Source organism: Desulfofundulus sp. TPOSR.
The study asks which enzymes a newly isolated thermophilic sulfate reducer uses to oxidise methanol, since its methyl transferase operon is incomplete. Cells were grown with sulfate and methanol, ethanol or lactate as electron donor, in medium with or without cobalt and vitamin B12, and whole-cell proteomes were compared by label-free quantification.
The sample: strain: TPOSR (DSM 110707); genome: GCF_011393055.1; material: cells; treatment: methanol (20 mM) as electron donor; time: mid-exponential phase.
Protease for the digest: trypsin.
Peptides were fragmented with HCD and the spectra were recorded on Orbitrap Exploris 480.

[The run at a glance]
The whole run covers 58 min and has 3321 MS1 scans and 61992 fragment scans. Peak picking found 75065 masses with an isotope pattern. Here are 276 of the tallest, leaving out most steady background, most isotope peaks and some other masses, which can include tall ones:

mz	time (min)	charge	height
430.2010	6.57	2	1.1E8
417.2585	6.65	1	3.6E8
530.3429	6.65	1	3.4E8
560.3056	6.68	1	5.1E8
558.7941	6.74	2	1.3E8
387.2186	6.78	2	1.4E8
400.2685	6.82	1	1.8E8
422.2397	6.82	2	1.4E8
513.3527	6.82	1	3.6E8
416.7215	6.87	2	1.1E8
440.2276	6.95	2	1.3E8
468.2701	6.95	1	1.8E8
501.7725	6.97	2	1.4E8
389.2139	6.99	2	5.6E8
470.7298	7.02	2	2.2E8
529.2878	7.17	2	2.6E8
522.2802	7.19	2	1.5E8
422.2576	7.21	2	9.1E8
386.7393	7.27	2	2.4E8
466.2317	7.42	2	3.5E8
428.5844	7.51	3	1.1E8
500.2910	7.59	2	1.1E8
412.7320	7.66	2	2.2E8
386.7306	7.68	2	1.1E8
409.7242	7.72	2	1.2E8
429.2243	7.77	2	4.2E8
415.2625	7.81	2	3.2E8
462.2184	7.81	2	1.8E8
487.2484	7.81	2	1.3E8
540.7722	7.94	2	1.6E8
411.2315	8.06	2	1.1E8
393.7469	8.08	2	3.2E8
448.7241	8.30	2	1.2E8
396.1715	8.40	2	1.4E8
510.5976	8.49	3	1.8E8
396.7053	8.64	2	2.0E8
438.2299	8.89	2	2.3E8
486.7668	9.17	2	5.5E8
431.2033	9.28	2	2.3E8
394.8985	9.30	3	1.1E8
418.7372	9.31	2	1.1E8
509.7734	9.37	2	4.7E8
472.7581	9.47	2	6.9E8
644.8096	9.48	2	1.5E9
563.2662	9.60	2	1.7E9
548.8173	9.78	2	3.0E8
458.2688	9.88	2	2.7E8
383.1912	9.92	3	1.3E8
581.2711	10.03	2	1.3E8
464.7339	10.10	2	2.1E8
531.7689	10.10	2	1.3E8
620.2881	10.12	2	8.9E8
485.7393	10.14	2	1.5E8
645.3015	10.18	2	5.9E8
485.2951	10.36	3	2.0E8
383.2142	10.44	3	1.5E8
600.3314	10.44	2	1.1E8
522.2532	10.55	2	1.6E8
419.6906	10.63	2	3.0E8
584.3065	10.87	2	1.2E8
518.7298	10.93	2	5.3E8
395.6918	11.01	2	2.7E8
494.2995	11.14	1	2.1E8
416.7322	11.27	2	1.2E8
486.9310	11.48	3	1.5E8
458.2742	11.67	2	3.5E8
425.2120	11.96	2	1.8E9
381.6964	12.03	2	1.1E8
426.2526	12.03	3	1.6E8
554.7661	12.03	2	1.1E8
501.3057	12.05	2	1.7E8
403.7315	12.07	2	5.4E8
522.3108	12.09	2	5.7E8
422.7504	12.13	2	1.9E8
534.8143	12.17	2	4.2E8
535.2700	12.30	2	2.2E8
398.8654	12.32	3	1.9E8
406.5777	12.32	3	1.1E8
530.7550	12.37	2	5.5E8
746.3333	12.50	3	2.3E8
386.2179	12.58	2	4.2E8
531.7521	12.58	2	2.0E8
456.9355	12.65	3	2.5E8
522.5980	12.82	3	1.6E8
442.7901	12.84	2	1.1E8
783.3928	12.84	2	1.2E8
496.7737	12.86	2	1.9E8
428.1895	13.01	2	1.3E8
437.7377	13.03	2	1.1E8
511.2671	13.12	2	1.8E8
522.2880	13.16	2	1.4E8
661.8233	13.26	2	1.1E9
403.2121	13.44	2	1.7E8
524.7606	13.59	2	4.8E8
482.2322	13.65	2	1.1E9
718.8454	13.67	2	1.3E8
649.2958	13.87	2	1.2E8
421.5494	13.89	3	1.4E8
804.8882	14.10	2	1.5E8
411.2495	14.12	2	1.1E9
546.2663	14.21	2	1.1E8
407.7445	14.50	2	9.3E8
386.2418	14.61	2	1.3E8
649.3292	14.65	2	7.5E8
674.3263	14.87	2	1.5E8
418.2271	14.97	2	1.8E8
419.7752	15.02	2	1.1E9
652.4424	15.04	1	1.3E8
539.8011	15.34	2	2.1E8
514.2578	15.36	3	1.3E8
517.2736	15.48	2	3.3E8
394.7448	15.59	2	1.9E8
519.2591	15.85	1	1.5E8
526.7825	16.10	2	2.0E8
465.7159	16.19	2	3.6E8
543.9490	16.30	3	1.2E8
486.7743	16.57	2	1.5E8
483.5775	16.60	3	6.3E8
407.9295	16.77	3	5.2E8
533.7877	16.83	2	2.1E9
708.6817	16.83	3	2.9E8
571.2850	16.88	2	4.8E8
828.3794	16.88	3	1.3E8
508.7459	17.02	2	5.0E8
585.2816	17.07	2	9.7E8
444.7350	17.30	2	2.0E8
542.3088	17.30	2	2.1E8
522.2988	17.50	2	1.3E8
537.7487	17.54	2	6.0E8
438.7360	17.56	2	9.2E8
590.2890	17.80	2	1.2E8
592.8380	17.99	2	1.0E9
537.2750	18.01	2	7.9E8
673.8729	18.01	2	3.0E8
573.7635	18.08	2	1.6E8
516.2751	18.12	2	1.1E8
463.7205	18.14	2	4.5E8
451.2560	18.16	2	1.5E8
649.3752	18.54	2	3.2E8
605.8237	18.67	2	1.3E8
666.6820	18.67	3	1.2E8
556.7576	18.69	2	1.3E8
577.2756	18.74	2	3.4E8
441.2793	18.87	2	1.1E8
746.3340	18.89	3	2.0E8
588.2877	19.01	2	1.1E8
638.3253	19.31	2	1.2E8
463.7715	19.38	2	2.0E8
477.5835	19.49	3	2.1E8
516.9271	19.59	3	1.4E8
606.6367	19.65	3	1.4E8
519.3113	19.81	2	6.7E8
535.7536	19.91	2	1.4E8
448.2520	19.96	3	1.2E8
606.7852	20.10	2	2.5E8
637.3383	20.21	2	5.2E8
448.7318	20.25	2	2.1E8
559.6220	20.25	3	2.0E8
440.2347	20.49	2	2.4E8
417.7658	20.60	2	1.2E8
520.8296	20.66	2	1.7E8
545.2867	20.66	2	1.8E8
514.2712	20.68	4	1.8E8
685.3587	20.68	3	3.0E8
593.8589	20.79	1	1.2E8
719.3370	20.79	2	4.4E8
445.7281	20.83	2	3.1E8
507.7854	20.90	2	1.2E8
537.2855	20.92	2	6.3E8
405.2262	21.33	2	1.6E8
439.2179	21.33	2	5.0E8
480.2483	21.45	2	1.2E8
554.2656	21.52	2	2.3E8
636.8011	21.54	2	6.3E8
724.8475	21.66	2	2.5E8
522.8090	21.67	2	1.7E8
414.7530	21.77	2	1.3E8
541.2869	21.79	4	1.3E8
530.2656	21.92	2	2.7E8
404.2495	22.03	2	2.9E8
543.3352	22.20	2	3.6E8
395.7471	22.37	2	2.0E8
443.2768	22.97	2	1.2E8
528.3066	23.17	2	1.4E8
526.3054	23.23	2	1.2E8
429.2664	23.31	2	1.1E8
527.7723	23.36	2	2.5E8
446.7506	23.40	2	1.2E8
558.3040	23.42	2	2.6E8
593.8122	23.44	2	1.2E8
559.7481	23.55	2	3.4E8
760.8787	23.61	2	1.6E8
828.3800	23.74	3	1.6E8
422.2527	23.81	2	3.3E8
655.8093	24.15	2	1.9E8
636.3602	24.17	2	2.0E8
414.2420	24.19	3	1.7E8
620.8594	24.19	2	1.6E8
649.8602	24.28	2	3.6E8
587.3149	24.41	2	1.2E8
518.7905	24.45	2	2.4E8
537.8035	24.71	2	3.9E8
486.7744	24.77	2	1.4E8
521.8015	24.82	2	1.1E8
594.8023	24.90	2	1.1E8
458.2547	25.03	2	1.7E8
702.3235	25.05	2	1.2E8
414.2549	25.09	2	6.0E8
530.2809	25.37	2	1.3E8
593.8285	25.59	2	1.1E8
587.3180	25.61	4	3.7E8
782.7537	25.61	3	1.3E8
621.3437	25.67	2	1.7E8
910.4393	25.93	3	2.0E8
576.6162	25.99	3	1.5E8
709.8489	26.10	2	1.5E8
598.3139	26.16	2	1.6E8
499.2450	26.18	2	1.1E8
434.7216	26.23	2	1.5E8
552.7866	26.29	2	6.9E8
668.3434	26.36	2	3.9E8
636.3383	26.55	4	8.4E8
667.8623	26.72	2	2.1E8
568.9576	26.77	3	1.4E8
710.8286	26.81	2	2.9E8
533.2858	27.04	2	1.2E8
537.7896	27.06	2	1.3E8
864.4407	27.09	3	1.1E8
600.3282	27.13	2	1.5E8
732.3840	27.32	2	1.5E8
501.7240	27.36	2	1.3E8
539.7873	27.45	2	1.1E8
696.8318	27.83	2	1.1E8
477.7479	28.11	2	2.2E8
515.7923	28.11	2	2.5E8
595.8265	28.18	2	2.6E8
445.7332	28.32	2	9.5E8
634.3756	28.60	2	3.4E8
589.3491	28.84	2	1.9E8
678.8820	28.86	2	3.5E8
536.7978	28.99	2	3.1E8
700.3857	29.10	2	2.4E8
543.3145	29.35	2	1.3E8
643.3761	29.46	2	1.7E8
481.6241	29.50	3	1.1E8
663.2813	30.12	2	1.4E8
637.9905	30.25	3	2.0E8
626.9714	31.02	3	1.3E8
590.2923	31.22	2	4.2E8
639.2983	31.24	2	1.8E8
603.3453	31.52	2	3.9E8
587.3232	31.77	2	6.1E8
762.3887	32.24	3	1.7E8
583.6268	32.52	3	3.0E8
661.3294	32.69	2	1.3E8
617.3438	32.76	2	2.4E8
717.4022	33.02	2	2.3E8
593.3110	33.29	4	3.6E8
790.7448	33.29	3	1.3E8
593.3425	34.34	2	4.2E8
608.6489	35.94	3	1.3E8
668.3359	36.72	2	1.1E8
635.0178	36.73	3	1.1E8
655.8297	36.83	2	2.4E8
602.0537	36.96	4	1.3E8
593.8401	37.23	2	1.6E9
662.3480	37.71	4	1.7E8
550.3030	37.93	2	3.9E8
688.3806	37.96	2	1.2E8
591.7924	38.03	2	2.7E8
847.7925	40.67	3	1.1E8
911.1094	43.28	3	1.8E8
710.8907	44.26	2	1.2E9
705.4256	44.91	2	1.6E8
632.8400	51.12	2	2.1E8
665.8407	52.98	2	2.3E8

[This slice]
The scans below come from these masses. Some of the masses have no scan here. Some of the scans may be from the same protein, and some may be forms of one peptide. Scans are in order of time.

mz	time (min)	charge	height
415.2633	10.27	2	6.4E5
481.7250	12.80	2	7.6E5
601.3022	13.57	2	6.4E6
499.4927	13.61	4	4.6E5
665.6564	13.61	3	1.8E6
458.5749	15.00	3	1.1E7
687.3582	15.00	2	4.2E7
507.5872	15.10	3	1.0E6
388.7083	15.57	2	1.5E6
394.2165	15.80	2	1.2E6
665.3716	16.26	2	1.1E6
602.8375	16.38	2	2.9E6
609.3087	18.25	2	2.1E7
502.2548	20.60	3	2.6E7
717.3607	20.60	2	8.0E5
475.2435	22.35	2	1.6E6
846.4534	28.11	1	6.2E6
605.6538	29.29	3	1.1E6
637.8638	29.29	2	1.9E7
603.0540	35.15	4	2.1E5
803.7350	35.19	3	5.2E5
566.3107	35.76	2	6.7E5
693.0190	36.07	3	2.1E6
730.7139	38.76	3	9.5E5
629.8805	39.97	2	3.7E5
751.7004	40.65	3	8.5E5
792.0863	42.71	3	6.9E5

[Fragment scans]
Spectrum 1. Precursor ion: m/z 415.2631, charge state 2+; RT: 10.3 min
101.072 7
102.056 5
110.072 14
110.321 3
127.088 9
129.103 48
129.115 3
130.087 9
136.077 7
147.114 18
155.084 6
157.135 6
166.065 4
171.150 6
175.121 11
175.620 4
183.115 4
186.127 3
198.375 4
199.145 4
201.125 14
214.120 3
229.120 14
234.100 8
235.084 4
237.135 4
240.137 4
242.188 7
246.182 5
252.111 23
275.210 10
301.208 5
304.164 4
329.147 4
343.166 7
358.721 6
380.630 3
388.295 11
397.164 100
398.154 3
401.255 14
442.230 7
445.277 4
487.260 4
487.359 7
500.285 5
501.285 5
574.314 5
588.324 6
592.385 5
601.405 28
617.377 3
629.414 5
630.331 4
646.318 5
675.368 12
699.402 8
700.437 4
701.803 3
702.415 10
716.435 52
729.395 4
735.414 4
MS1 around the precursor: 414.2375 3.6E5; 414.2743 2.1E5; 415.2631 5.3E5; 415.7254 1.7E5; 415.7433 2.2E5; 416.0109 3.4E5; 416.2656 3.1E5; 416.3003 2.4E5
Ion assignments:
147.11 y1+
275.21 y2+
388.30 y3+
487.36 y4+
601.41 y5+
301.21 y5++
716.44 y6+
358.72 y6++
229.12 b2+
343.17 b3+
442.23 b4+
129.10 y1-H2O+
130.09 y1-NH3+
699.40 y6-NH3+
201.13 a2+
329.15 int. DNV
Match: LDNVLKK [0.99]
From: Ferrous iron transport protein B (feoB, A0A6N7IM91, Desulfofundulus thermobenzoicus)

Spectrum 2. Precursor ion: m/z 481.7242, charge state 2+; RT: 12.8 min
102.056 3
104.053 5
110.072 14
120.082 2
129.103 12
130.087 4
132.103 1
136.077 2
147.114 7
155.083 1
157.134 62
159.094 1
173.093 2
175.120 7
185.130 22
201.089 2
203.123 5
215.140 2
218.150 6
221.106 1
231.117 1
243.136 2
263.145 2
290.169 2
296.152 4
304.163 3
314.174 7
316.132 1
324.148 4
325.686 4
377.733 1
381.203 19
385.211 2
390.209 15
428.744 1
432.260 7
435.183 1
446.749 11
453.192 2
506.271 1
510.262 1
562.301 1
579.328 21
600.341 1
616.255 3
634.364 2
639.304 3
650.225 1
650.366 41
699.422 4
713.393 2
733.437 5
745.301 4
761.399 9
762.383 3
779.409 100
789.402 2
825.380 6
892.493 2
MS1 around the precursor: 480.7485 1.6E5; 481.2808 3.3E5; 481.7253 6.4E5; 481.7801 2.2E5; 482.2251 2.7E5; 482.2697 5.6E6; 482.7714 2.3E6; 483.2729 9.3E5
Ion assignments:
147.11 y1+
218.15 y2+
510.26 y4+
639.30 y5+
825.38 y6+
324.15 b2+
453.19 b3+
616.26 b4+
745.30 b5+
129.10 y1-H2O+
130.09 y1-NH3+
435.18 b3-H2O+
296.15 a2+
102.06 imm(E)
110.07 imm(H)
136.08 imm(Y)
159.09 imm(W)
Match: HWEYEAK [0.90]
From: Polymerase beta nucleotidyltransferase domain-containing protein (SAMN02745219_02003, A0A1M6HFP4, Desulfofundulus thermosubterraneus)

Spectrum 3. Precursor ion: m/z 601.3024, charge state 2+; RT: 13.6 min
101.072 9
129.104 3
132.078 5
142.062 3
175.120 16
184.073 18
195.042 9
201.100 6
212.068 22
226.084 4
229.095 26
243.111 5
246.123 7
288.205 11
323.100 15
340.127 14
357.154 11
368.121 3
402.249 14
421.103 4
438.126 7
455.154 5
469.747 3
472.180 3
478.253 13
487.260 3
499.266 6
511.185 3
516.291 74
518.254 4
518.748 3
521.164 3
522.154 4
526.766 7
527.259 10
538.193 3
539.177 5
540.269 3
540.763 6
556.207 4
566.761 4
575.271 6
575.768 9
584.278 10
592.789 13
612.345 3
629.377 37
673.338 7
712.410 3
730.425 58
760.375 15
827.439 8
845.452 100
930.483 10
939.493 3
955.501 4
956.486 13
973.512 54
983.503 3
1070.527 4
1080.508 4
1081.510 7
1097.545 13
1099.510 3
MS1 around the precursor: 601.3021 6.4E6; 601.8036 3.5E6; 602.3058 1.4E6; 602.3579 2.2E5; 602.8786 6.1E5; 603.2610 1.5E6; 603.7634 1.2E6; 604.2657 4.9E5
Ion assignments:
175.12 y1+
288.21 y2+
402.25 y3+
516.29 y4+
629.38 y5+
730.43 y6+
845.45 y7+
973.51 y8+
487.26 y8++
229.10 b2+
357.15 b3+
472.18 b4+
499.27 y4-NH3+
612.35 y5-NH3+
712.41 y6-H2O+
827.44 y7-H2O+
955.50 y8-H2O+
956.49 y8-NH3+
478.25 y8-H2O++
1070.53 y9-NH3+
212.07 b2-NH3+
340.13 b3-NH3+
455.15 b4-NH3+
556.21 b5-NH3+
201.10 a2+
592.79 precursor-NH3++
243.11 int. NQ
101.07 imm(Q)
Match: NNQDTINNIR [0.99]
From: UPF0182 protein SAMN02745219_00897 (SAMN02745219_00897, A0A1M6DFG6, Desulfofundulus thermosubterraneus)

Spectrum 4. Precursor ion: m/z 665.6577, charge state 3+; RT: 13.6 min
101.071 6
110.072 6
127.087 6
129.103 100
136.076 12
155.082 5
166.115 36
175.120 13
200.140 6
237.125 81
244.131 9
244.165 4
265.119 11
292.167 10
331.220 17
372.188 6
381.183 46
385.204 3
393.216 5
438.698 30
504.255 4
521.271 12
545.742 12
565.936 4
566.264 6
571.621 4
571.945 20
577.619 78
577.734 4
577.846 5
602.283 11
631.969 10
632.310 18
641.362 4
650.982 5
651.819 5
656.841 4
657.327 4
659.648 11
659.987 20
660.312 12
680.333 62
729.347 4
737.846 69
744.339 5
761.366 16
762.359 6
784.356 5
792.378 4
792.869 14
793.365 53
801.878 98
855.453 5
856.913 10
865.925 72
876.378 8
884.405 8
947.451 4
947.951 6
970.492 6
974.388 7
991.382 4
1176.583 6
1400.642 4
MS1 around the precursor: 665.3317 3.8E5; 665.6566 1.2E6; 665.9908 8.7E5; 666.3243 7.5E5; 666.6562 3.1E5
Ion assignments:
175.12 y1+
331.22 y2+
166.12 y2++
761.37 y6+
381.18 y6++
876.38 y7+
438.70 y7++
545.74 y9++
602.28 y10++
651.82 y11++
680.33 y12++
737.85 y13++
801.88 y14++
865.93 y15++
577.62 y15+++
947.45 y16++
631.97 y16+++
265.12 b2+
393.22 b3+
521.27 b4+
792.38 b7+
744.34 y6-NH3+
974.39 y8-NH3+
729.35 y13-NH3++
792.87 y14-H2O++
793.37 y14-NH3++
856.91 y15-H2O++
504.26 b4-NH3+
237.13 a2+
659.65 precursor-H2O+++
659.99 precursor-NH3+++
292.17 int. YK
372.19 int. KQD
101.07 imm(Q)
136.08 imm(Y)
947.95 y16++ M+1
Match: TYKQDGVIVDDGEEDRR [0.99]
From: DNA-binding transcriptional regulator, Lrp family (SAMN02745219_02826, A0A1M6KAD2, Desulfofundulus thermosubterraneus)

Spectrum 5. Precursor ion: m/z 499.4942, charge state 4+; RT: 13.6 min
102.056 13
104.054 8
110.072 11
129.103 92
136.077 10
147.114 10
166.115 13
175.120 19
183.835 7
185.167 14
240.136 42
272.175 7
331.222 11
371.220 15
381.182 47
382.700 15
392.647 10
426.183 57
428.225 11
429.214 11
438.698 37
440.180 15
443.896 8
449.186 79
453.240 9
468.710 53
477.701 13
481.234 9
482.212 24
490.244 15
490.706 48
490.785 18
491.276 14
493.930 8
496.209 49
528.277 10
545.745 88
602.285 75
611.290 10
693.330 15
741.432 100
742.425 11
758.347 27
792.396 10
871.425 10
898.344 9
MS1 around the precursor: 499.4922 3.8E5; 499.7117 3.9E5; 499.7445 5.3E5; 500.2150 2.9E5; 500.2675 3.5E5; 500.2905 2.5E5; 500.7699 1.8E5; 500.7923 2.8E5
The same neutral mass as scan 4, at another charge and at about the same time. Shared peaks include that scan's b7+, y1+, y2+, y2++, y6++, y7++, y9++ and y10++.
Ion assignments:
175.12 y1+
331.22 y2+
166.12 y2++
381.18 y6++
438.70 y7++
496.21 y8++
545.75 y9++
602.29 y10++
693.33 b6+
792.40 b7+
453.24 b8++
429.21 int. KQDG
102.06 imm(E)
136.08 imm(Y)
Match: TYKQDGVIVDDGEEDRR [0.99]
From: DNA-binding transcriptional regulator, Lrp family (SAMN02745219_02826, A0A1M6KAD2, Desulfofundulus thermosubterraneus)

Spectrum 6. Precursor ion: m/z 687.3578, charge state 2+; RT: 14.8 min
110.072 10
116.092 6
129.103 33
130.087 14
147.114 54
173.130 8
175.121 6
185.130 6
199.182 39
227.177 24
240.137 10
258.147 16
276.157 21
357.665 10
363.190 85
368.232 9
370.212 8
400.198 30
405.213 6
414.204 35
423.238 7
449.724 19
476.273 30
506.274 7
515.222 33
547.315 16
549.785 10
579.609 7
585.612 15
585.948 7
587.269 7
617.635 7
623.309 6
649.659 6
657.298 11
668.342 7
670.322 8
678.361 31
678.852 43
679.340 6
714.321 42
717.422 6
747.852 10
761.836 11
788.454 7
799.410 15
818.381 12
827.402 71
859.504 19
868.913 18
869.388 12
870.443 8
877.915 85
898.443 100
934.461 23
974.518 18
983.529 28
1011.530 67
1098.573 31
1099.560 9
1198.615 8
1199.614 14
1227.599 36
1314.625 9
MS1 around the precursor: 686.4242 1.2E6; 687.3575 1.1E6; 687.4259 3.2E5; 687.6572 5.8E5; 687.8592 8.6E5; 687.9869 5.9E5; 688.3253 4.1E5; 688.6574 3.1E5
Ion assignments:
147.11 y1+
276.16 y2+
363.19 y3+
476.27 y4+
547.32 y5+
717.42 y7+
788.45 y8+
859.50 y9+
974.52 y10+
400.20 b4+
515.22 b5+
657.30 b7+
714.32 b8+
357.67 b8++
827.40 b9+
414.20 b9++
898.44 b10+
449.72 b10++
1011.53 b11+
506.27 b11++
1098.57 b12+
549.79 b12++
1227.60 b13+
129.10 y1-H2O+
130.09 y1-NH3+
258.15 y2-H2O+
1199.61 y13-H2O+
799.41 a9+
870.44 a10+
983.53 a11+
678.36 precursor-H2O++
678.85 precursor-NH3++
185.13 int. LA
Match: RAGDDAAGLAISEK [0.99]
From: Flagellin (SAMN02745219_02768, A0A1M6K292, Desulfofundulus thermosubterraneus)

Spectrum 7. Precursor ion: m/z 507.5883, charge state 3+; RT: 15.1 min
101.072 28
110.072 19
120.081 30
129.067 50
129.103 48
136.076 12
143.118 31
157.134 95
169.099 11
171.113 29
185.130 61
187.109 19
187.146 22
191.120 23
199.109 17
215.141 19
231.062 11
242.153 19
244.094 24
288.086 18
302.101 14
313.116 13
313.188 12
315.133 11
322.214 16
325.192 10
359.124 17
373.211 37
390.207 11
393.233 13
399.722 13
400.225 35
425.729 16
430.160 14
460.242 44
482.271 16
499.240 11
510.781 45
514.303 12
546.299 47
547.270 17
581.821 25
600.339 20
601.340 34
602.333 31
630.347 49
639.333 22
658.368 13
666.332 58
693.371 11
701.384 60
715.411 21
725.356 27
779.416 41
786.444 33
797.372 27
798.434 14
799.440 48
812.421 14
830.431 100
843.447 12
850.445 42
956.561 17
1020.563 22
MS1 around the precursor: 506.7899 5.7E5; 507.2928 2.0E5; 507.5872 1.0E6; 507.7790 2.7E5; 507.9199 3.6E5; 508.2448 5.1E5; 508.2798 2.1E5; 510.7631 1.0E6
Ion assignments:
666.33 y5+
779.42 y6+
390.21 y6++
850.45 y7+
425.73 y7++
482.27 y8++
1020.56 y9+
510.78 y9++
546.30 y10++
581.82 y11++
639.33 y12++
725.36 y14++
129.07 b2+
244.09 b3+
359.12 b4+
430.16 b5+
602.33 y5-CH4SO+
715.41 y6-CH4SO+
956.56 y9-CH4SO+
514.30 y10-CH4SO++
101.07 a2+
242.15 int. AGL
288.09 int. GDD
302.10 int. DDA
313.19 int. AAGL
315.13 int. DAAG
Match: AGDDAAGLAISEKM[Oxidation]R [0.99]
From: Flagellin (SAMN02745219_02768, A0A1M6K292, Desulfofundulus thermosubterraneus)

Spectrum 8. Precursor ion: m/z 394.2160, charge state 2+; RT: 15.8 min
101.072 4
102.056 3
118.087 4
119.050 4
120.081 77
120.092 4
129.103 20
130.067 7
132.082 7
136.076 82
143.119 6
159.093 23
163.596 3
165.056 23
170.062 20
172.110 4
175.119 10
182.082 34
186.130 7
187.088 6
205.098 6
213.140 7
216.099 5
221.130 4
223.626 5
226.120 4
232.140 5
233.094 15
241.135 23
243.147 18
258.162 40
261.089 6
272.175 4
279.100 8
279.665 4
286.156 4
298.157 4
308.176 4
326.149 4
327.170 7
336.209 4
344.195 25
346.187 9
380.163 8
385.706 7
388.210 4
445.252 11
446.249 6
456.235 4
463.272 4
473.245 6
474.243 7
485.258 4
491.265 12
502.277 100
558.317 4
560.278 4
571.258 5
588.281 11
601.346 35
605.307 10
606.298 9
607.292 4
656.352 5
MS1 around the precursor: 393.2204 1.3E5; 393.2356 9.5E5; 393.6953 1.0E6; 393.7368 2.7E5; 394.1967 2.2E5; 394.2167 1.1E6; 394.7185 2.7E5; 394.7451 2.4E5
Ion assignments:
175.12 y1+
346.19 y3+
445.25 y4+
502.28 y5+
601.35 y6+
286.16 b2+
258.16 a2+
385.71 precursor-NH3++
159.09 imm(W)
Match: WVGVGNR [0.98]
From: Acetyltransferase (SAMN02745219_02323, A0A1M6IHG4, Desulfofundulus thermosubterraneus)

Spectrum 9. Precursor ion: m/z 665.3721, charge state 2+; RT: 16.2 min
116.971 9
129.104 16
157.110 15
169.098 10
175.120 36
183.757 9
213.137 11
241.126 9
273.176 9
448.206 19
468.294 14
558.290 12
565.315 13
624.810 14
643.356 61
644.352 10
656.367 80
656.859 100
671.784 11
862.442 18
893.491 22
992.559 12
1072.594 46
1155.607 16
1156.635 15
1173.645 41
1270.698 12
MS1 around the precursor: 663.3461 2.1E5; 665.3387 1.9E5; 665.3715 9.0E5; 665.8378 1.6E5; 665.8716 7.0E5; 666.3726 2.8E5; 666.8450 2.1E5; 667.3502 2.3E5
Ion assignments:
175.12 y1+
565.32 y4+
862.44 y7+
1072.59 y9+
1173.65 y10+
468.29 b4+
893.49 b8+
992.56 b9+
1155.61 b10+
157.11 y1-H2O+
241.13 b2-NH3+
656.37 precursor-H2O++
656.86 precursor-NH3++
169.10 int. PA
Match: RTPLPAEQVYR [0.99]
From: Histidinol-phosphate aminotransferase (hisC, A0A1M6IUU5, Desulfofundulus thermosubterraneus)

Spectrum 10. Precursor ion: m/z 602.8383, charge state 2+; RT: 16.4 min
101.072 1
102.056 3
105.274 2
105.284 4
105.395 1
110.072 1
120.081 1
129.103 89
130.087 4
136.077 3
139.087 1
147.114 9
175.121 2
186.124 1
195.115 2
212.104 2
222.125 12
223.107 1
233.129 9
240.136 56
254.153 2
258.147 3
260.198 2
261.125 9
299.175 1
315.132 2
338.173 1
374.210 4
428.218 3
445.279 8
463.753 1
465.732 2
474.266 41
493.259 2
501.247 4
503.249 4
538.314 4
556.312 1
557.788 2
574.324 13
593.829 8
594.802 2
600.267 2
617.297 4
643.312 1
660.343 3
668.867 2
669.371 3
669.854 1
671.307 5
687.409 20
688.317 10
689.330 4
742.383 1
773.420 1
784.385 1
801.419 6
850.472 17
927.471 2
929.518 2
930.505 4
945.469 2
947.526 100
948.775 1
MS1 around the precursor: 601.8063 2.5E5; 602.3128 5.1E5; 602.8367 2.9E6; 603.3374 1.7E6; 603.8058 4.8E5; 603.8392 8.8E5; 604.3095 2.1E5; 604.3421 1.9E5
Ion assignments:
147.11 y1+
260.20 y2+
445.28 y4+
574.32 y5+
687.41 y6+
850.47 y7+
947.53 y8+
474.27 y8++
538.31 y9++
258.15 b2+
945.47 b8+
129.10 y1-H2O+
130.09 y1-NH3+
556.31 y5-H2O+
929.52 y8-H2O+
930.51 y8-NH3+
240.14 b2-H2O+
338.17 b3-NH3+
742.38 b6-H2O+
927.47 b8-H2O+
102.06 a1+
593.83 precursor-H2O++
233.13 int. PY-CO
261.13 int. PY
299.18 int. NAI
315.13 int. ENA
374.21 int. PYI
428.22 int. IENA
617.30 int. PYIEN
136.08 imm(Y)
Match: EKPYIENAIK [0.99]
From: UPF0182 protein SAMN02745219_00897 (SAMN02745219_00897, A0A1M6DFG6, Desulfofundulus thermosubterraneus)

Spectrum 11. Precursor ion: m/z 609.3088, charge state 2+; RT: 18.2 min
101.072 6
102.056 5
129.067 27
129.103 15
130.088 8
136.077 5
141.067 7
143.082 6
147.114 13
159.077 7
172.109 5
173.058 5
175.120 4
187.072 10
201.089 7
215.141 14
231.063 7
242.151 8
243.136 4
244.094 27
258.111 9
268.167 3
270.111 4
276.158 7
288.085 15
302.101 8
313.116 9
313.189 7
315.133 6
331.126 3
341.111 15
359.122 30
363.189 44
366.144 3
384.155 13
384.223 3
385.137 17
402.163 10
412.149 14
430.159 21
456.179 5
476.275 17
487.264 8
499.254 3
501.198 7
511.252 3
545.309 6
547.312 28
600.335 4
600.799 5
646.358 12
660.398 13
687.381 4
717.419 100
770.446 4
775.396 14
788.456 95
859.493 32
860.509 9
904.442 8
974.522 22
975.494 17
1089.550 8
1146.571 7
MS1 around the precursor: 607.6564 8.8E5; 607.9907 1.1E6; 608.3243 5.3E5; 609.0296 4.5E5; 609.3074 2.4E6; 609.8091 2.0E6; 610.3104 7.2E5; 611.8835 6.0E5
Compared with scan 6, the neutral mass is about 156.10 Da lighter. Shared peaks include scan 6's y2+, y3+, y4+, y5+, y7+, y8+, y9+ and y10+. Moved by the same mass: that scan's b4+ to 244.09 (b3+ here), b5+ to 359.12 (b4+ here), b7+ to 501.20 (b6+ here).
Ion assignments:
147.11 y1+
276.16 y2+
363.19 y3+
476.28 y4+
547.31 y5+
660.40 y6+
717.42 y7+
788.46 y8+
859.49 y9+
974.52 y10+
1089.55 y11+
1146.57 y12+
129.07 b2+
244.09 b3+
359.12 b4+
430.16 b5+
501.20 b6+
129.10 y1-H2O+
130.09 y1-NH3+
770.45 y8-H2O+
341.11 b4-H2O+
412.15 b5-H2O+
101.07 a2+
331.13 a4+
402.16 a5+
600.80 precursor-NH3++
143.08 int. AA
159.08 int. DA-CO
173.06 int. GD
187.07 int. DA
231.06 int. DD
242.15 int. AGL
258.11 int. DAA
288.09 int. GDD
302.10 int. DDA
313.19 int. AAGL
315.13 int. DAAG
102.06 imm(E)
Match: AGDDAAGLAISEK [0.99]
From: Flagellin (SAMN02745219_02768, A0A1M6K292, Desulfofundulus thermosubterraneus)

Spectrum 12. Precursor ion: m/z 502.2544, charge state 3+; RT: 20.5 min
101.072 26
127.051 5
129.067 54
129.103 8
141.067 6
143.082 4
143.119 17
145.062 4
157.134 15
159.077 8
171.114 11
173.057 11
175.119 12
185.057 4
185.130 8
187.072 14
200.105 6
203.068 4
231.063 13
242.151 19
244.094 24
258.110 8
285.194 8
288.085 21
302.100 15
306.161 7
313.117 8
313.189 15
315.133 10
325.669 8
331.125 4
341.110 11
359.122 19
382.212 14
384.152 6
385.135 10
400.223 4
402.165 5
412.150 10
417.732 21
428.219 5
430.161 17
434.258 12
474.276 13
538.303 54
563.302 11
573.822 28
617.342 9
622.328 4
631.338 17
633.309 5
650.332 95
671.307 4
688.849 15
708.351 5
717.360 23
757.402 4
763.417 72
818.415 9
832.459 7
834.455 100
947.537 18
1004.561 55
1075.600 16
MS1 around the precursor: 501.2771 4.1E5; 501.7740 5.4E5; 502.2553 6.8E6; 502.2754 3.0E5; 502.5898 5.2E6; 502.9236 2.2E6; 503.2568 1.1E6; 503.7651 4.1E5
Relative to scan 7, the neutral mass is about 16.00 Da lighter. Shared peaks include that scan's b2+, b3+, b4+ and b5+. Shifted by that mass, divided by the ion's charge: that scan's y5+ to 650.33, y6+ to 763.42, y6++ to 382.21, y7+ to 834.46, y7++ to 417.73.
Ion assignments:
175.12 y1+
306.16 y2+
434.26 y3+
563.30 y4+
650.33 y5+
325.67 y5++
763.42 y6+
382.21 y6++
834.46 y7+
417.73 y7++
947.54 y8+
474.28 y8++
1004.56 y9+
1075.60 y10+
538.30 y10++
573.82 y11++
631.34 y12++
688.85 y13++
717.36 y14++
129.07 b2+
244.09 b3+
359.12 b4+
430.16 b5+
671.31 b8+
633.31 y5-NH3+
622.33 y12-H2O++
708.35 y14-H2O++
341.11 b4-H2O+
412.15 b5-H2O+
101.07 a2+
331.13 a4+
402.17 a5+
143.08 int. AA
143.12 int. GL-CO
145.06 int. GD-CO
157.13 int. LA-CO
159.08 int. DA-CO
171.11 int. GL
173.06 int. GD
185.13 int. LA
187.07 int. DA
200.11 int. AAG
203.07 int. DD-CO
231.06 int. DD
242.15 int. AGL
258.11 int. DAA
288.09 int. GDD
302.10 int. DDA
313.19 int. AAGL
315.13 int. DAAG
Match: AGDDAAGLAISEKMR [0.99]
From: Flagellin (SAMN02745219_02768, A0A1M6K292, Desulfofundulus thermosubterraneus)

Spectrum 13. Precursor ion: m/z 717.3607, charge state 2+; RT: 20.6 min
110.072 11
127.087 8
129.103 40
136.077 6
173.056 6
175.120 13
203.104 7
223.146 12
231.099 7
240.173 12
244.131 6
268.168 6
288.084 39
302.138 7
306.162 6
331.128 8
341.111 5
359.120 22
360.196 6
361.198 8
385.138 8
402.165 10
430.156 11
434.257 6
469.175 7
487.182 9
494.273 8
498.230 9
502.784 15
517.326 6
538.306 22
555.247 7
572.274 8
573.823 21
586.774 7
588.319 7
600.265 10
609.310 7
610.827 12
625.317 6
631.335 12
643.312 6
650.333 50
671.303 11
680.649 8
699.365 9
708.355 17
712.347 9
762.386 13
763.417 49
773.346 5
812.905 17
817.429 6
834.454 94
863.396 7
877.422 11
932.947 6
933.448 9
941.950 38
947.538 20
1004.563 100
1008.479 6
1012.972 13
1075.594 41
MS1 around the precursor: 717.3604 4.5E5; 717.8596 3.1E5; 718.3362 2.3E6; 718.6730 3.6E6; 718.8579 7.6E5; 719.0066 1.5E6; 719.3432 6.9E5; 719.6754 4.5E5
Compared with scan 12, this peptide measures about 71.03 Da lighter. The two peak together, so the shorter may have broken off the longer in the ion source. Recurring here: that scan's y6+, y7+, y8+, y9+, y10+, y10++, y11++ and y12++. Moved by the same mass: scan 12's b3+ to 173.06 (b2+ here), b4+ to 288.08 (b3+ here), b5+ to 359.12 (b4+ here), b8+ to 600.27 (b7+ here).
Ion assignments:
175.12 y1+
306.16 y2+
434.26 y3+
650.33 y5+
763.42 y6+
834.45 y7+
947.54 y8+
1004.56 y9+
502.78 y9++
1075.59 y10+
538.31 y10++
573.82 y11++
631.34 y12++
173.06 b2+
288.08 b3+
359.12 b4+
430.16 b5+
487.18 b6+
600.27 b7+
671.30 b8+
817.43 y7-NH3+
494.27 y9-NH3++
341.11 b4-H2O+
469.18 b6-H2O+
331.13 a4+
402.17 a5+
572.27 a7+
643.31 a8+
708.36 precursor-H2O++
Match: GDDAAGLAISEKMR [0.99]
From: Flagellin (SAMN02745219_02768, A0A1M6K292, Desulfofundulus thermosubterraneus)

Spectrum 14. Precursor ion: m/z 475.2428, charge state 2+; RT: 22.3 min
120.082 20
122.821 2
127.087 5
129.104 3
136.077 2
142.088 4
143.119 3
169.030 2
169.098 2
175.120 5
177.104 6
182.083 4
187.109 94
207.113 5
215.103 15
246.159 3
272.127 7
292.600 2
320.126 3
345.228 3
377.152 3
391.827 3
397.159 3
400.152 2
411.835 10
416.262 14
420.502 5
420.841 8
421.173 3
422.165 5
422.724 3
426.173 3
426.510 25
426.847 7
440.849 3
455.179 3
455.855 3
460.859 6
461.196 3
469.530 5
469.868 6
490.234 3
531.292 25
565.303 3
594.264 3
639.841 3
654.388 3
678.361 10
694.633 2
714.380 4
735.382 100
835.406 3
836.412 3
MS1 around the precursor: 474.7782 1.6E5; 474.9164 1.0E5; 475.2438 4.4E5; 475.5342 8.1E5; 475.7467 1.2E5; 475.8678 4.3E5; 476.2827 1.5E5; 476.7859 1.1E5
Ion assignments:
175.12 y1+
246.16 y2+
345.23 y3+
416.26 y4+
531.29 y5+
678.36 y6+
735.38 y7+
215.10 b2+
272.13 b3+
187.11 a2+
320.13 int. GFD
120.08 imm(F)
Match: DVGFDAVAR [0.99]
From: DNA-binding transcriptional regulator, Lrp family (SAMN02745219_02826, A0A1M6KAD2, Desulfofundulus thermosubterraneus)

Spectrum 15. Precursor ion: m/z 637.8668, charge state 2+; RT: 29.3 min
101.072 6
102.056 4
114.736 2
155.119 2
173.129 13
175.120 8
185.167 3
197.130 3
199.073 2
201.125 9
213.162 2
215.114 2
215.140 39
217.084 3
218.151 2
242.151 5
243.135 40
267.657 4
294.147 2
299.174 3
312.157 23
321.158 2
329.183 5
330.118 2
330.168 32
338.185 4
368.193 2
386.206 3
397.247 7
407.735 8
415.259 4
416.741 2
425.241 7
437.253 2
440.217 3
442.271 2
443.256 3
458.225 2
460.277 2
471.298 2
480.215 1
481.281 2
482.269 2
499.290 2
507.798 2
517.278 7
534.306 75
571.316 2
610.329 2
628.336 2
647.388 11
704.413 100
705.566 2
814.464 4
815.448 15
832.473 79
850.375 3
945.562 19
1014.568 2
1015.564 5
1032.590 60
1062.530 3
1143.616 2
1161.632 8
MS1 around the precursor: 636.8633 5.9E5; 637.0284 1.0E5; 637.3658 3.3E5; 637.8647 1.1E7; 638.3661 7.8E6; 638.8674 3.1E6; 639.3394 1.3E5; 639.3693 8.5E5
Ion assignments:
175.12 y1+
338.19 y2+
437.25 y3+
534.31 y4+
647.39 y5+
704.41 y6+
832.47 y7+
416.74 y7++
945.56 y8+
1032.59 y9+
1161.63 y10+
243.14 b2+
330.17 b3+
443.26 b4+
571.32 b5+
628.34 b6+
321.16 y2-NH3+
517.28 y4-NH3+
815.45 y7-NH3+
1015.56 y9-NH3+
507.80 y9-H2O++
1143.62 y10-H2O+
312.16 b3-H2O+
425.24 b4-H2O+
610.33 b6-H2O+
215.14 a2+
415.26 a4+
173.13 int. SL-CO
197.13 int. PV
199.07 int. ES-H2O
201.13 int. SL
217.08 int. ES
242.15 int. LQ
299.17 int. LQG
329.18 int. SLQ
386.21 int. SLQG
458.23 int. ESLQ
101.07 imm(Q)
102.06 imm(E)
Match: LESLQGLPVYR [0.90]
From: Acetyltransferase (SAMN02745219_02323, A0A1M6IHG4, Desulfofundulus thermosubterraneus)

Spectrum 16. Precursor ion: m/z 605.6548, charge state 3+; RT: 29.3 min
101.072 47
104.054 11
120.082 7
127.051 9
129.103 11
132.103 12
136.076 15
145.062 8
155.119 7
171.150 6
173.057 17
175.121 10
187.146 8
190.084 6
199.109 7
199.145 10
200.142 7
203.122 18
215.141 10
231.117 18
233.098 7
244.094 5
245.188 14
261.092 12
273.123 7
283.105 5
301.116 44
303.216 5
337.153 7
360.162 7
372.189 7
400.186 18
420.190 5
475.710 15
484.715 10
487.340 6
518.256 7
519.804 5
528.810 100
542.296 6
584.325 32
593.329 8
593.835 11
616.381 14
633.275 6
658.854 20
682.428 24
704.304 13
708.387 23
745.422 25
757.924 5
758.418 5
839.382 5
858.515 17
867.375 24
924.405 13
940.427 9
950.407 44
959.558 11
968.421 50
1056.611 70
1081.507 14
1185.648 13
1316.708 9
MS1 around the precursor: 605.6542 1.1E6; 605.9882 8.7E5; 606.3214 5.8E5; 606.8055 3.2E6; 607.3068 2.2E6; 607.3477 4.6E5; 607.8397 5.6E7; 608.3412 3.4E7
Ion assignments:
175.12 y1+
303.22 y2+
487.34 y4+
616.38 y5+
745.42 y6+
858.52 y7+
959.56 y8+
1056.61 y9+
528.81 y9++
1185.65 y10+
593.33 y10++
1316.71 y11+
658.85 y11++
708.39 y12++
757.92 y13++
173.06 b2+
301.12 b3+
400.19 b4+
200.14 y3-NH3++
519.80 y9-H2O++
584.33 y10-H2O++
283.11 b3-H2O+
940.43 b9-NH3+
145.06 a2+
273.12 a3+
372.19 a4+
171.15 int. VV-CO
187.15 int. TL-CO
199.11 int. PT
199.15 int. VV
203.12 int. VM-CO
215.14 int. TL
231.12 int. VM
233.10 int. ME-CO
244.09 int. DQ
261.09 int. ME
360.16 int. VME
101.07 imm(Q)
104.05 imm(M)
593.84 y10++ M+1
Match: GDQVVMEPTLEEALKR [0.99]
From: UPF0182 protein SAMN02745219_00897 (SAMN02745219_00897, A0A1M6DFG6, Desulfofundulus thermosubterraneus)

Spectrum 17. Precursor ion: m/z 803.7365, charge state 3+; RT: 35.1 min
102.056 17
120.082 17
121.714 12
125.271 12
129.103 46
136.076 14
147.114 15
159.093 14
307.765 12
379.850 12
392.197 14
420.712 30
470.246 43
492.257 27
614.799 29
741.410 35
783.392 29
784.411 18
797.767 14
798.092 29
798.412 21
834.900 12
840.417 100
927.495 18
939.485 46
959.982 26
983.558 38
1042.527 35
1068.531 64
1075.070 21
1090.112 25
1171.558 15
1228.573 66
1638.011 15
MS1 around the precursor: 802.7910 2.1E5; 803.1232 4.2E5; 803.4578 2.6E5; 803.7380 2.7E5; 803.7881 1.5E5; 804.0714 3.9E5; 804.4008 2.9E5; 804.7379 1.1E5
Ion assignments:
492.26 y4+
783.39 y7+
392.20 y7++
840.42 y8+
420.71 y8++
939.49 y9+
470.25 y9++
1068.53 y10+
834.90 y15++
741.41 b6+
927.50 b7+
1042.53 b8+
1171.56 b9+
1228.57 b10+
614.80 b10++
102.06 imm(E)
136.08 imm(Y)
159.09 imm(W)
Match: RWLGLDWDEGIEVGGPHGPYR [0.99]
From: Glutamate--tRNA ligase (gltX, A0A1M6G3F8, Desulfofundulus thermosubterraneus)

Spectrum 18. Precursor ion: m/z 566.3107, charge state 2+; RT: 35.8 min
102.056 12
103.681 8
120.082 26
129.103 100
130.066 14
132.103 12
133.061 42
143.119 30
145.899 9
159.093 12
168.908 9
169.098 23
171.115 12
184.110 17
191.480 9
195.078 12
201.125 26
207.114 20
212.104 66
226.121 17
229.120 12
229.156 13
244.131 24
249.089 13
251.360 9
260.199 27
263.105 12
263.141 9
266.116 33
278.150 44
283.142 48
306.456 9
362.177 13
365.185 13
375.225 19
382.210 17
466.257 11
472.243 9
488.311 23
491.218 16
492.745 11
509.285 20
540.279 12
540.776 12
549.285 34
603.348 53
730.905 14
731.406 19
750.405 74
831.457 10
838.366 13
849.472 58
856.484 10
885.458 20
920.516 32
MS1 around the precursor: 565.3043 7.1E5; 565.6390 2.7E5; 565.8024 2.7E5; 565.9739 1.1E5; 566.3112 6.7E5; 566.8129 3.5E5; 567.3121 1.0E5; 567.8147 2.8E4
Ion assignments:
132.10 y1+
260.20 y2+
375.23 y3+
488.31 y4+
750.41 y6+
849.47 y7+
920.52 y8+
509.29 y9++
212.10 b2+
283.14 b3+
382.21 b4+
831.46 y7-H2O+
195.08 b2-NH3+
266.12 b3-NH3+
365.19 b4-NH3+
184.11 a2+
143.12 int. AV-CO
169.10 int. PA
171.12 int. AV
201.13 int. DL-CO
229.12 int. DL
244.13 int. DK
263.11 int. FD
472.24 int. DLDK
491.22 int. FDLD
120.08 imm(F)
Match: NPAVFDLDKL [0.99]
From: Glutamate--tRNA ligase (gltX, A0A1M6G3F8, Desulfofundulus thermosubterraneus)

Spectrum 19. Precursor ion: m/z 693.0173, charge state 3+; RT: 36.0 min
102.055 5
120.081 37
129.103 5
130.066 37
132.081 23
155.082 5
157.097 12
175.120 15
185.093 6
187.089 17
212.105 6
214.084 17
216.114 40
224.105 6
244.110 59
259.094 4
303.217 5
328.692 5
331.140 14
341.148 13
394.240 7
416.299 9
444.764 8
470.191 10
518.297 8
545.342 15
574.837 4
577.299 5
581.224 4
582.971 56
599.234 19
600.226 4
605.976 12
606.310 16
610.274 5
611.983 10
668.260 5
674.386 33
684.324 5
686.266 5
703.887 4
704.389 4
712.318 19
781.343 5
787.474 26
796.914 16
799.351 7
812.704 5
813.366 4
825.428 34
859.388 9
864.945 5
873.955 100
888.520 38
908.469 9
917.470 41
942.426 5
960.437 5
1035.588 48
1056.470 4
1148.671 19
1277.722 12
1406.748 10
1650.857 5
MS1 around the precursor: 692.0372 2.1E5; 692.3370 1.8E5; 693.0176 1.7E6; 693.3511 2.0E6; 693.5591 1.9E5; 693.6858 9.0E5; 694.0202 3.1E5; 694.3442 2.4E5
Ion assignments:
175.12 y1+
303.22 y2+
416.30 y3+
545.34 y4+
674.39 y5+
787.47 y6+
394.24 y6++
888.52 y7+
444.76 y7++
1035.59 y8+
518.30 y8++
1148.67 y9+
574.84 y9++
1277.72 y10+
1406.75 y11+
703.89 y11++
796.91 y13++
825.43 y14++
873.96 y15++
582.97 y15+++
917.47 y16++
611.98 y16+++
244.11 b2+
331.14 b3+
328.69 y5-H2O++
864.95 y15-H2O++
908.47 y16-H2O++
216.11 a2+
155.08 int. PG
157.10 int. SP-CO
185.09 int. SP
212.11 int. PGG
259.09 int. EE
341.15 int. PGGE
470.19 int. PGGEE
599.23 int. PGGEEE
102.06 imm(E)
120.08 imm(F)
704.39 y11++ M+1
Match: GWSPGGEEEIFTLEELKR [0.99]
From: Glutamate--tRNA ligase (gltX, A0A1M6G3F8, Desulfofundulus thermosubterraneus)

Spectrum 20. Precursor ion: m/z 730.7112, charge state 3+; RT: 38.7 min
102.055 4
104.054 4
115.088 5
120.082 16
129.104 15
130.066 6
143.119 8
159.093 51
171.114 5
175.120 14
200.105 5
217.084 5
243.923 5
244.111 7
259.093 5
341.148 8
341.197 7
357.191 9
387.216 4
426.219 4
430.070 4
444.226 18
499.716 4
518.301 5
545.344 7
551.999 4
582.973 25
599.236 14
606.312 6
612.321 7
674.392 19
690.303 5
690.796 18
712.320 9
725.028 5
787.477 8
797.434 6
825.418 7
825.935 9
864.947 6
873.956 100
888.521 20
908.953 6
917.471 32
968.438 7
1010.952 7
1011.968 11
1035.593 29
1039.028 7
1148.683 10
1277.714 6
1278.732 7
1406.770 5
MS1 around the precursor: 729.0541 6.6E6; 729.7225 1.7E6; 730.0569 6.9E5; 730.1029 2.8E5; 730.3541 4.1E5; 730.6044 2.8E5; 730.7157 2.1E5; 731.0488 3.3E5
Against scan 19, the neutral mass is about 113.08 Da heavier. The peaks in common include scan 19's y8+, y8++, y9+, y10+, y11+, y14++, y15++ and y16++. Moved by the same mass: scan 19's b2+ to 357.19 (b3+ here), b3+ to 444.23 (b4+ here).
Ion assignments:
175.12 y1+
545.34 y4+
674.39 y5+
787.48 y6+
888.52 y7+
1035.59 y8+
518.30 y8++
1148.68 y9+
1277.71 y10+
1406.77 y11+
825.42 y14++
873.96 y15++
917.47 y16++
1039.03 y18++
171.11 b2+
357.19 b3+
444.23 b4+
864.95 y15-H2O++
908.95 y16-NH3++
426.22 b4-H2O+
143.12 a2+
725.03 precursor-NH3+++
244.11 int. GW
259.09 int. EE
341.15 int. PGGE
599.24 int. PGGEEE
102.06 imm(E)
120.08 imm(F)
159.09 imm(W)
Match: LGWSPGGEEEIFTLEELKR [0.99]
From: Glutamate--tRNA ligase (gltX, A0A1M6G3F8, Desulfofundulus thermosubterraneus)

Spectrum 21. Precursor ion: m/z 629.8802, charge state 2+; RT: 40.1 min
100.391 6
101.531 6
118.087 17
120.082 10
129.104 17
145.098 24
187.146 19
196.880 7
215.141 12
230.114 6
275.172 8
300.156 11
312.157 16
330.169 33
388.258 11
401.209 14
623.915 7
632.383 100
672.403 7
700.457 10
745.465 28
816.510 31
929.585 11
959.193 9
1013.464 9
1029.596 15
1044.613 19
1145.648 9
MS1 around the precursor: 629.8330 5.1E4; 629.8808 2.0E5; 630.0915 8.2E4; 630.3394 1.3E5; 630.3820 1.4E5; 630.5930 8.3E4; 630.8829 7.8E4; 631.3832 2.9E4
Ion assignments:
275.17 y2+
388.26 y3+
632.38 y5+
745.47 y6+
816.51 y7+
929.59 y8+
1044.61 y9+
1145.65 y10+
215.14 b2+
330.17 b3+
129.10 y1-H2O+
312.16 b3-H2O+
187.15 a2+
300.16 int. DLA
120.08 imm(F)
Match: ITDLAIPFLQK [0.99]
From: a variant or close relative of Glutamate--tRNA ligase (gltX, A0A1M6G3F8, Desulfofundulus thermosubterraneus)

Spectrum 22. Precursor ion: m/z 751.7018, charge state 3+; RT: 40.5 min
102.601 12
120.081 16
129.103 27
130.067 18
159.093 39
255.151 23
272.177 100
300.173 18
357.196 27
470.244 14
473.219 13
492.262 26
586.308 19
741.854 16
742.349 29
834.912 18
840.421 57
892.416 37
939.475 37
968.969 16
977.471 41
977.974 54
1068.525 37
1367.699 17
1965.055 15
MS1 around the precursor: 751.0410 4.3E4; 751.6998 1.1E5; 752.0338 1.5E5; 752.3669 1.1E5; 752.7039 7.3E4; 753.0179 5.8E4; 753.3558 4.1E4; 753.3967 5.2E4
Relative to scan 17, the neutral mass is about 156.10 Da lighter. The peaks in common include that scan's y4+, y8+, y9+, y9++, y10+ and y15++.
Ion assignments:
492.26 y4+
840.42 y8+
939.48 y9+
470.24 y9++
1068.53 y10+
1367.70 y13+
741.85 y14++
834.91 y15++
892.42 y16++
977.47 y18++
300.17 b2+
357.20 b3+
968.97 y18-NH3++
272.18 a2+
159.09 imm(W)
742.35 y14++ M+1
977.97 y18++ M+1
Match: WLGLDWDEGIEVGGPHGPYR [0.90]
From: Glutamate--tRNA ligase (gltX, A0A1M6G3F8, Desulfofundulus thermosubterraneus)

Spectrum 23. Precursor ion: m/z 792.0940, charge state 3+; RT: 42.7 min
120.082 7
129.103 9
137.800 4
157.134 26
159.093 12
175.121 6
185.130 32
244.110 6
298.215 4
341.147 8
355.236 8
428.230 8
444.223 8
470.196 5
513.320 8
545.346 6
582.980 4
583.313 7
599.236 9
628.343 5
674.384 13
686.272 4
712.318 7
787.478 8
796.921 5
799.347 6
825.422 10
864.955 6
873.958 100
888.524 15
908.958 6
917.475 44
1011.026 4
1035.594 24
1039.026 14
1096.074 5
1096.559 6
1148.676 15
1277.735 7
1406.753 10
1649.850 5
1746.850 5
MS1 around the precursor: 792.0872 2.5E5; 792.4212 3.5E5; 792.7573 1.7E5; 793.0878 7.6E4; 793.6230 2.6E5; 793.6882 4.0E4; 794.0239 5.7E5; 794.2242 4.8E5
Relative to scan 20, this peptide measures about 184.15 Da heavier. Recurring here: scan 20's y8+, y9+, y10+, y11+, y14++, y15++, y16++ and y18++.
Ion assignments:
175.12 y1+
545.35 y4+
674.38 y5+
787.48 y6+
888.52 y7+
1035.59 y8+
1148.68 y9+
1277.74 y10+
1406.75 y11+
796.92 y13++
1649.85 y14+
825.42 y14++
873.96 y15++
917.48 y16++
1039.03 y18++
185.13 b2+
298.22 b3+
355.24 b4+
628.34 b6+
864.96 y15-H2O++
908.96 y16-NH3++
157.13 a2+
244.11 int. GW
341.15 int. PGGE
470.20 int. PGGEE
599.24 int. PGGEEE
120.08 imm(F)
159.09 imm(W)
Match: ALLGWSPGGEEEIFTLEELKR [0.90]
From: Glutamate--tRNA ligase (gltX, A0A1M6G3F8, Desulfofundulus thermosubterraneus)

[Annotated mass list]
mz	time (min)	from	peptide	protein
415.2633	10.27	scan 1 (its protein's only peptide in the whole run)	LDNVLKK	feoB (rests on one peptide)
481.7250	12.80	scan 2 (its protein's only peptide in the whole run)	HWEYEAK	Polymerase beta nucleotidyltransferase domain-containing protein (A0A1M6HFP4) (rests on one peptide)
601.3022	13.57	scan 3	NNQDTINNIR	UPF0182 protein SAMN02745219_00897 (A0A1M6DFG6)
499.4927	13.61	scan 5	TYKQDGVIVDDGEEDRR	DNA-binding transcriptional regulator, Lrp family (A0A1M6KAD2)
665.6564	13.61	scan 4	TYKQDGVIVDDGEEDRR	DNA-binding transcriptional regulator, Lrp family (A0A1M6KAD2)
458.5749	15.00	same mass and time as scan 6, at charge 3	RAGDDAAGLAISEK	Flagellin (A0A1M6K292)
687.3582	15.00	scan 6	RAGDDAAGLAISEK	Flagellin (A0A1M6K292)
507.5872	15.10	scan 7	AGDDAAGLAISEKM[Oxidation]R	Flagellin (A0A1M6K292)
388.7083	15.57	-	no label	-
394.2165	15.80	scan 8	WVGVGNR	Acetyltransferase (A0A1M6IHG4)
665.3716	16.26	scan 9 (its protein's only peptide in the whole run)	RTPLPAEQVYR	hisC (rests on one peptide)
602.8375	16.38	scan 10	EKPYIENAIK	UPF0182 protein SAMN02745219_00897 (A0A1M6DFG6)
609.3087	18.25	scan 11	AGDDAAGLAISEK	Flagellin (A0A1M6K292)
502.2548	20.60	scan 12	AGDDAAGLAISEKMR	Flagellin (A0A1M6K292)
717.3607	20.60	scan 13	GDDAAGLAISEKMR	Flagellin (A0A1M6K292)
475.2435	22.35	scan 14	DVGFDAVAR	DNA-binding transcriptional regulator, Lrp family (A0A1M6KAD2)
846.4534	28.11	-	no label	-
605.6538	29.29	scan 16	GDQVVMEPTLEEALKR	UPF0182 protein SAMN02745219_00897 (A0A1M6DFG6)
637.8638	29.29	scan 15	LESLQGLPVYR	Acetyltransferase (A0A1M6IHG4)
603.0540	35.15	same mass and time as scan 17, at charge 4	RWLGLDWDEGIEVGGPHGPYR	gltX
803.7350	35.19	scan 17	RWLGLDWDEGIEVGGPHGPYR	gltX
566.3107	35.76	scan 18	NPAVFDLDKL	gltX
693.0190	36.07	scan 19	GWSPGGEEEIFTLEELKR	gltX
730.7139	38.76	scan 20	LGWSPGGEEEIFTLEELKR	gltX
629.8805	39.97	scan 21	ITDLAIPFLQK	a variant or close relative of gltX
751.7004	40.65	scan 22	WLGLDWDEGIEVGGPHGPYR	gltX
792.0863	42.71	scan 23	ALLGWSPGGEEEIFTLEELKR	gltX

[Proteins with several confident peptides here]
- Scans 3, 10 and 16: 3 peptides of UPF0182 protein SAMN02745219_00897 (SAMN02745219_00897, A0A1M6DFG6, Desulfofundulus thermosubterraneus). These scans cover residues 317-326, 355-364 and 826-841 of its 912 residues.
- Scans 4, 5 and 14: 2 peptides of DNA-binding transcriptional regulator, Lrp family (SAMN02745219_02826, A0A1M6KAD2, Desulfofundulus thermosubterraneus). These scans cover residues 75-83 and 140-156 of its 161 residues.
- Scans 6, 7, 11, 12 and 13: 4 peptides of Flagellin (SAMN02745219_02768, A0A1M6K292, Desulfofundulus thermosubterraneus). These scans cover residues 38-53 of its 399 residues.
- Scans 8 and 15: 2 peptides of Acetyltransferase (SAMN02745219_02323, A0A1M6IHG4, Desulfofundulus thermosubterraneus). These scans cover residues 54-64 and 188-194 of its 464 residues.
- Scans 17, 18, 19, 20, 21, 22 and 23: 7 peptides of Glutamate--tRNA ligase (gltX, A0A1M6G3F8, Desulfofundulus thermosubterraneus) or of its close relatives.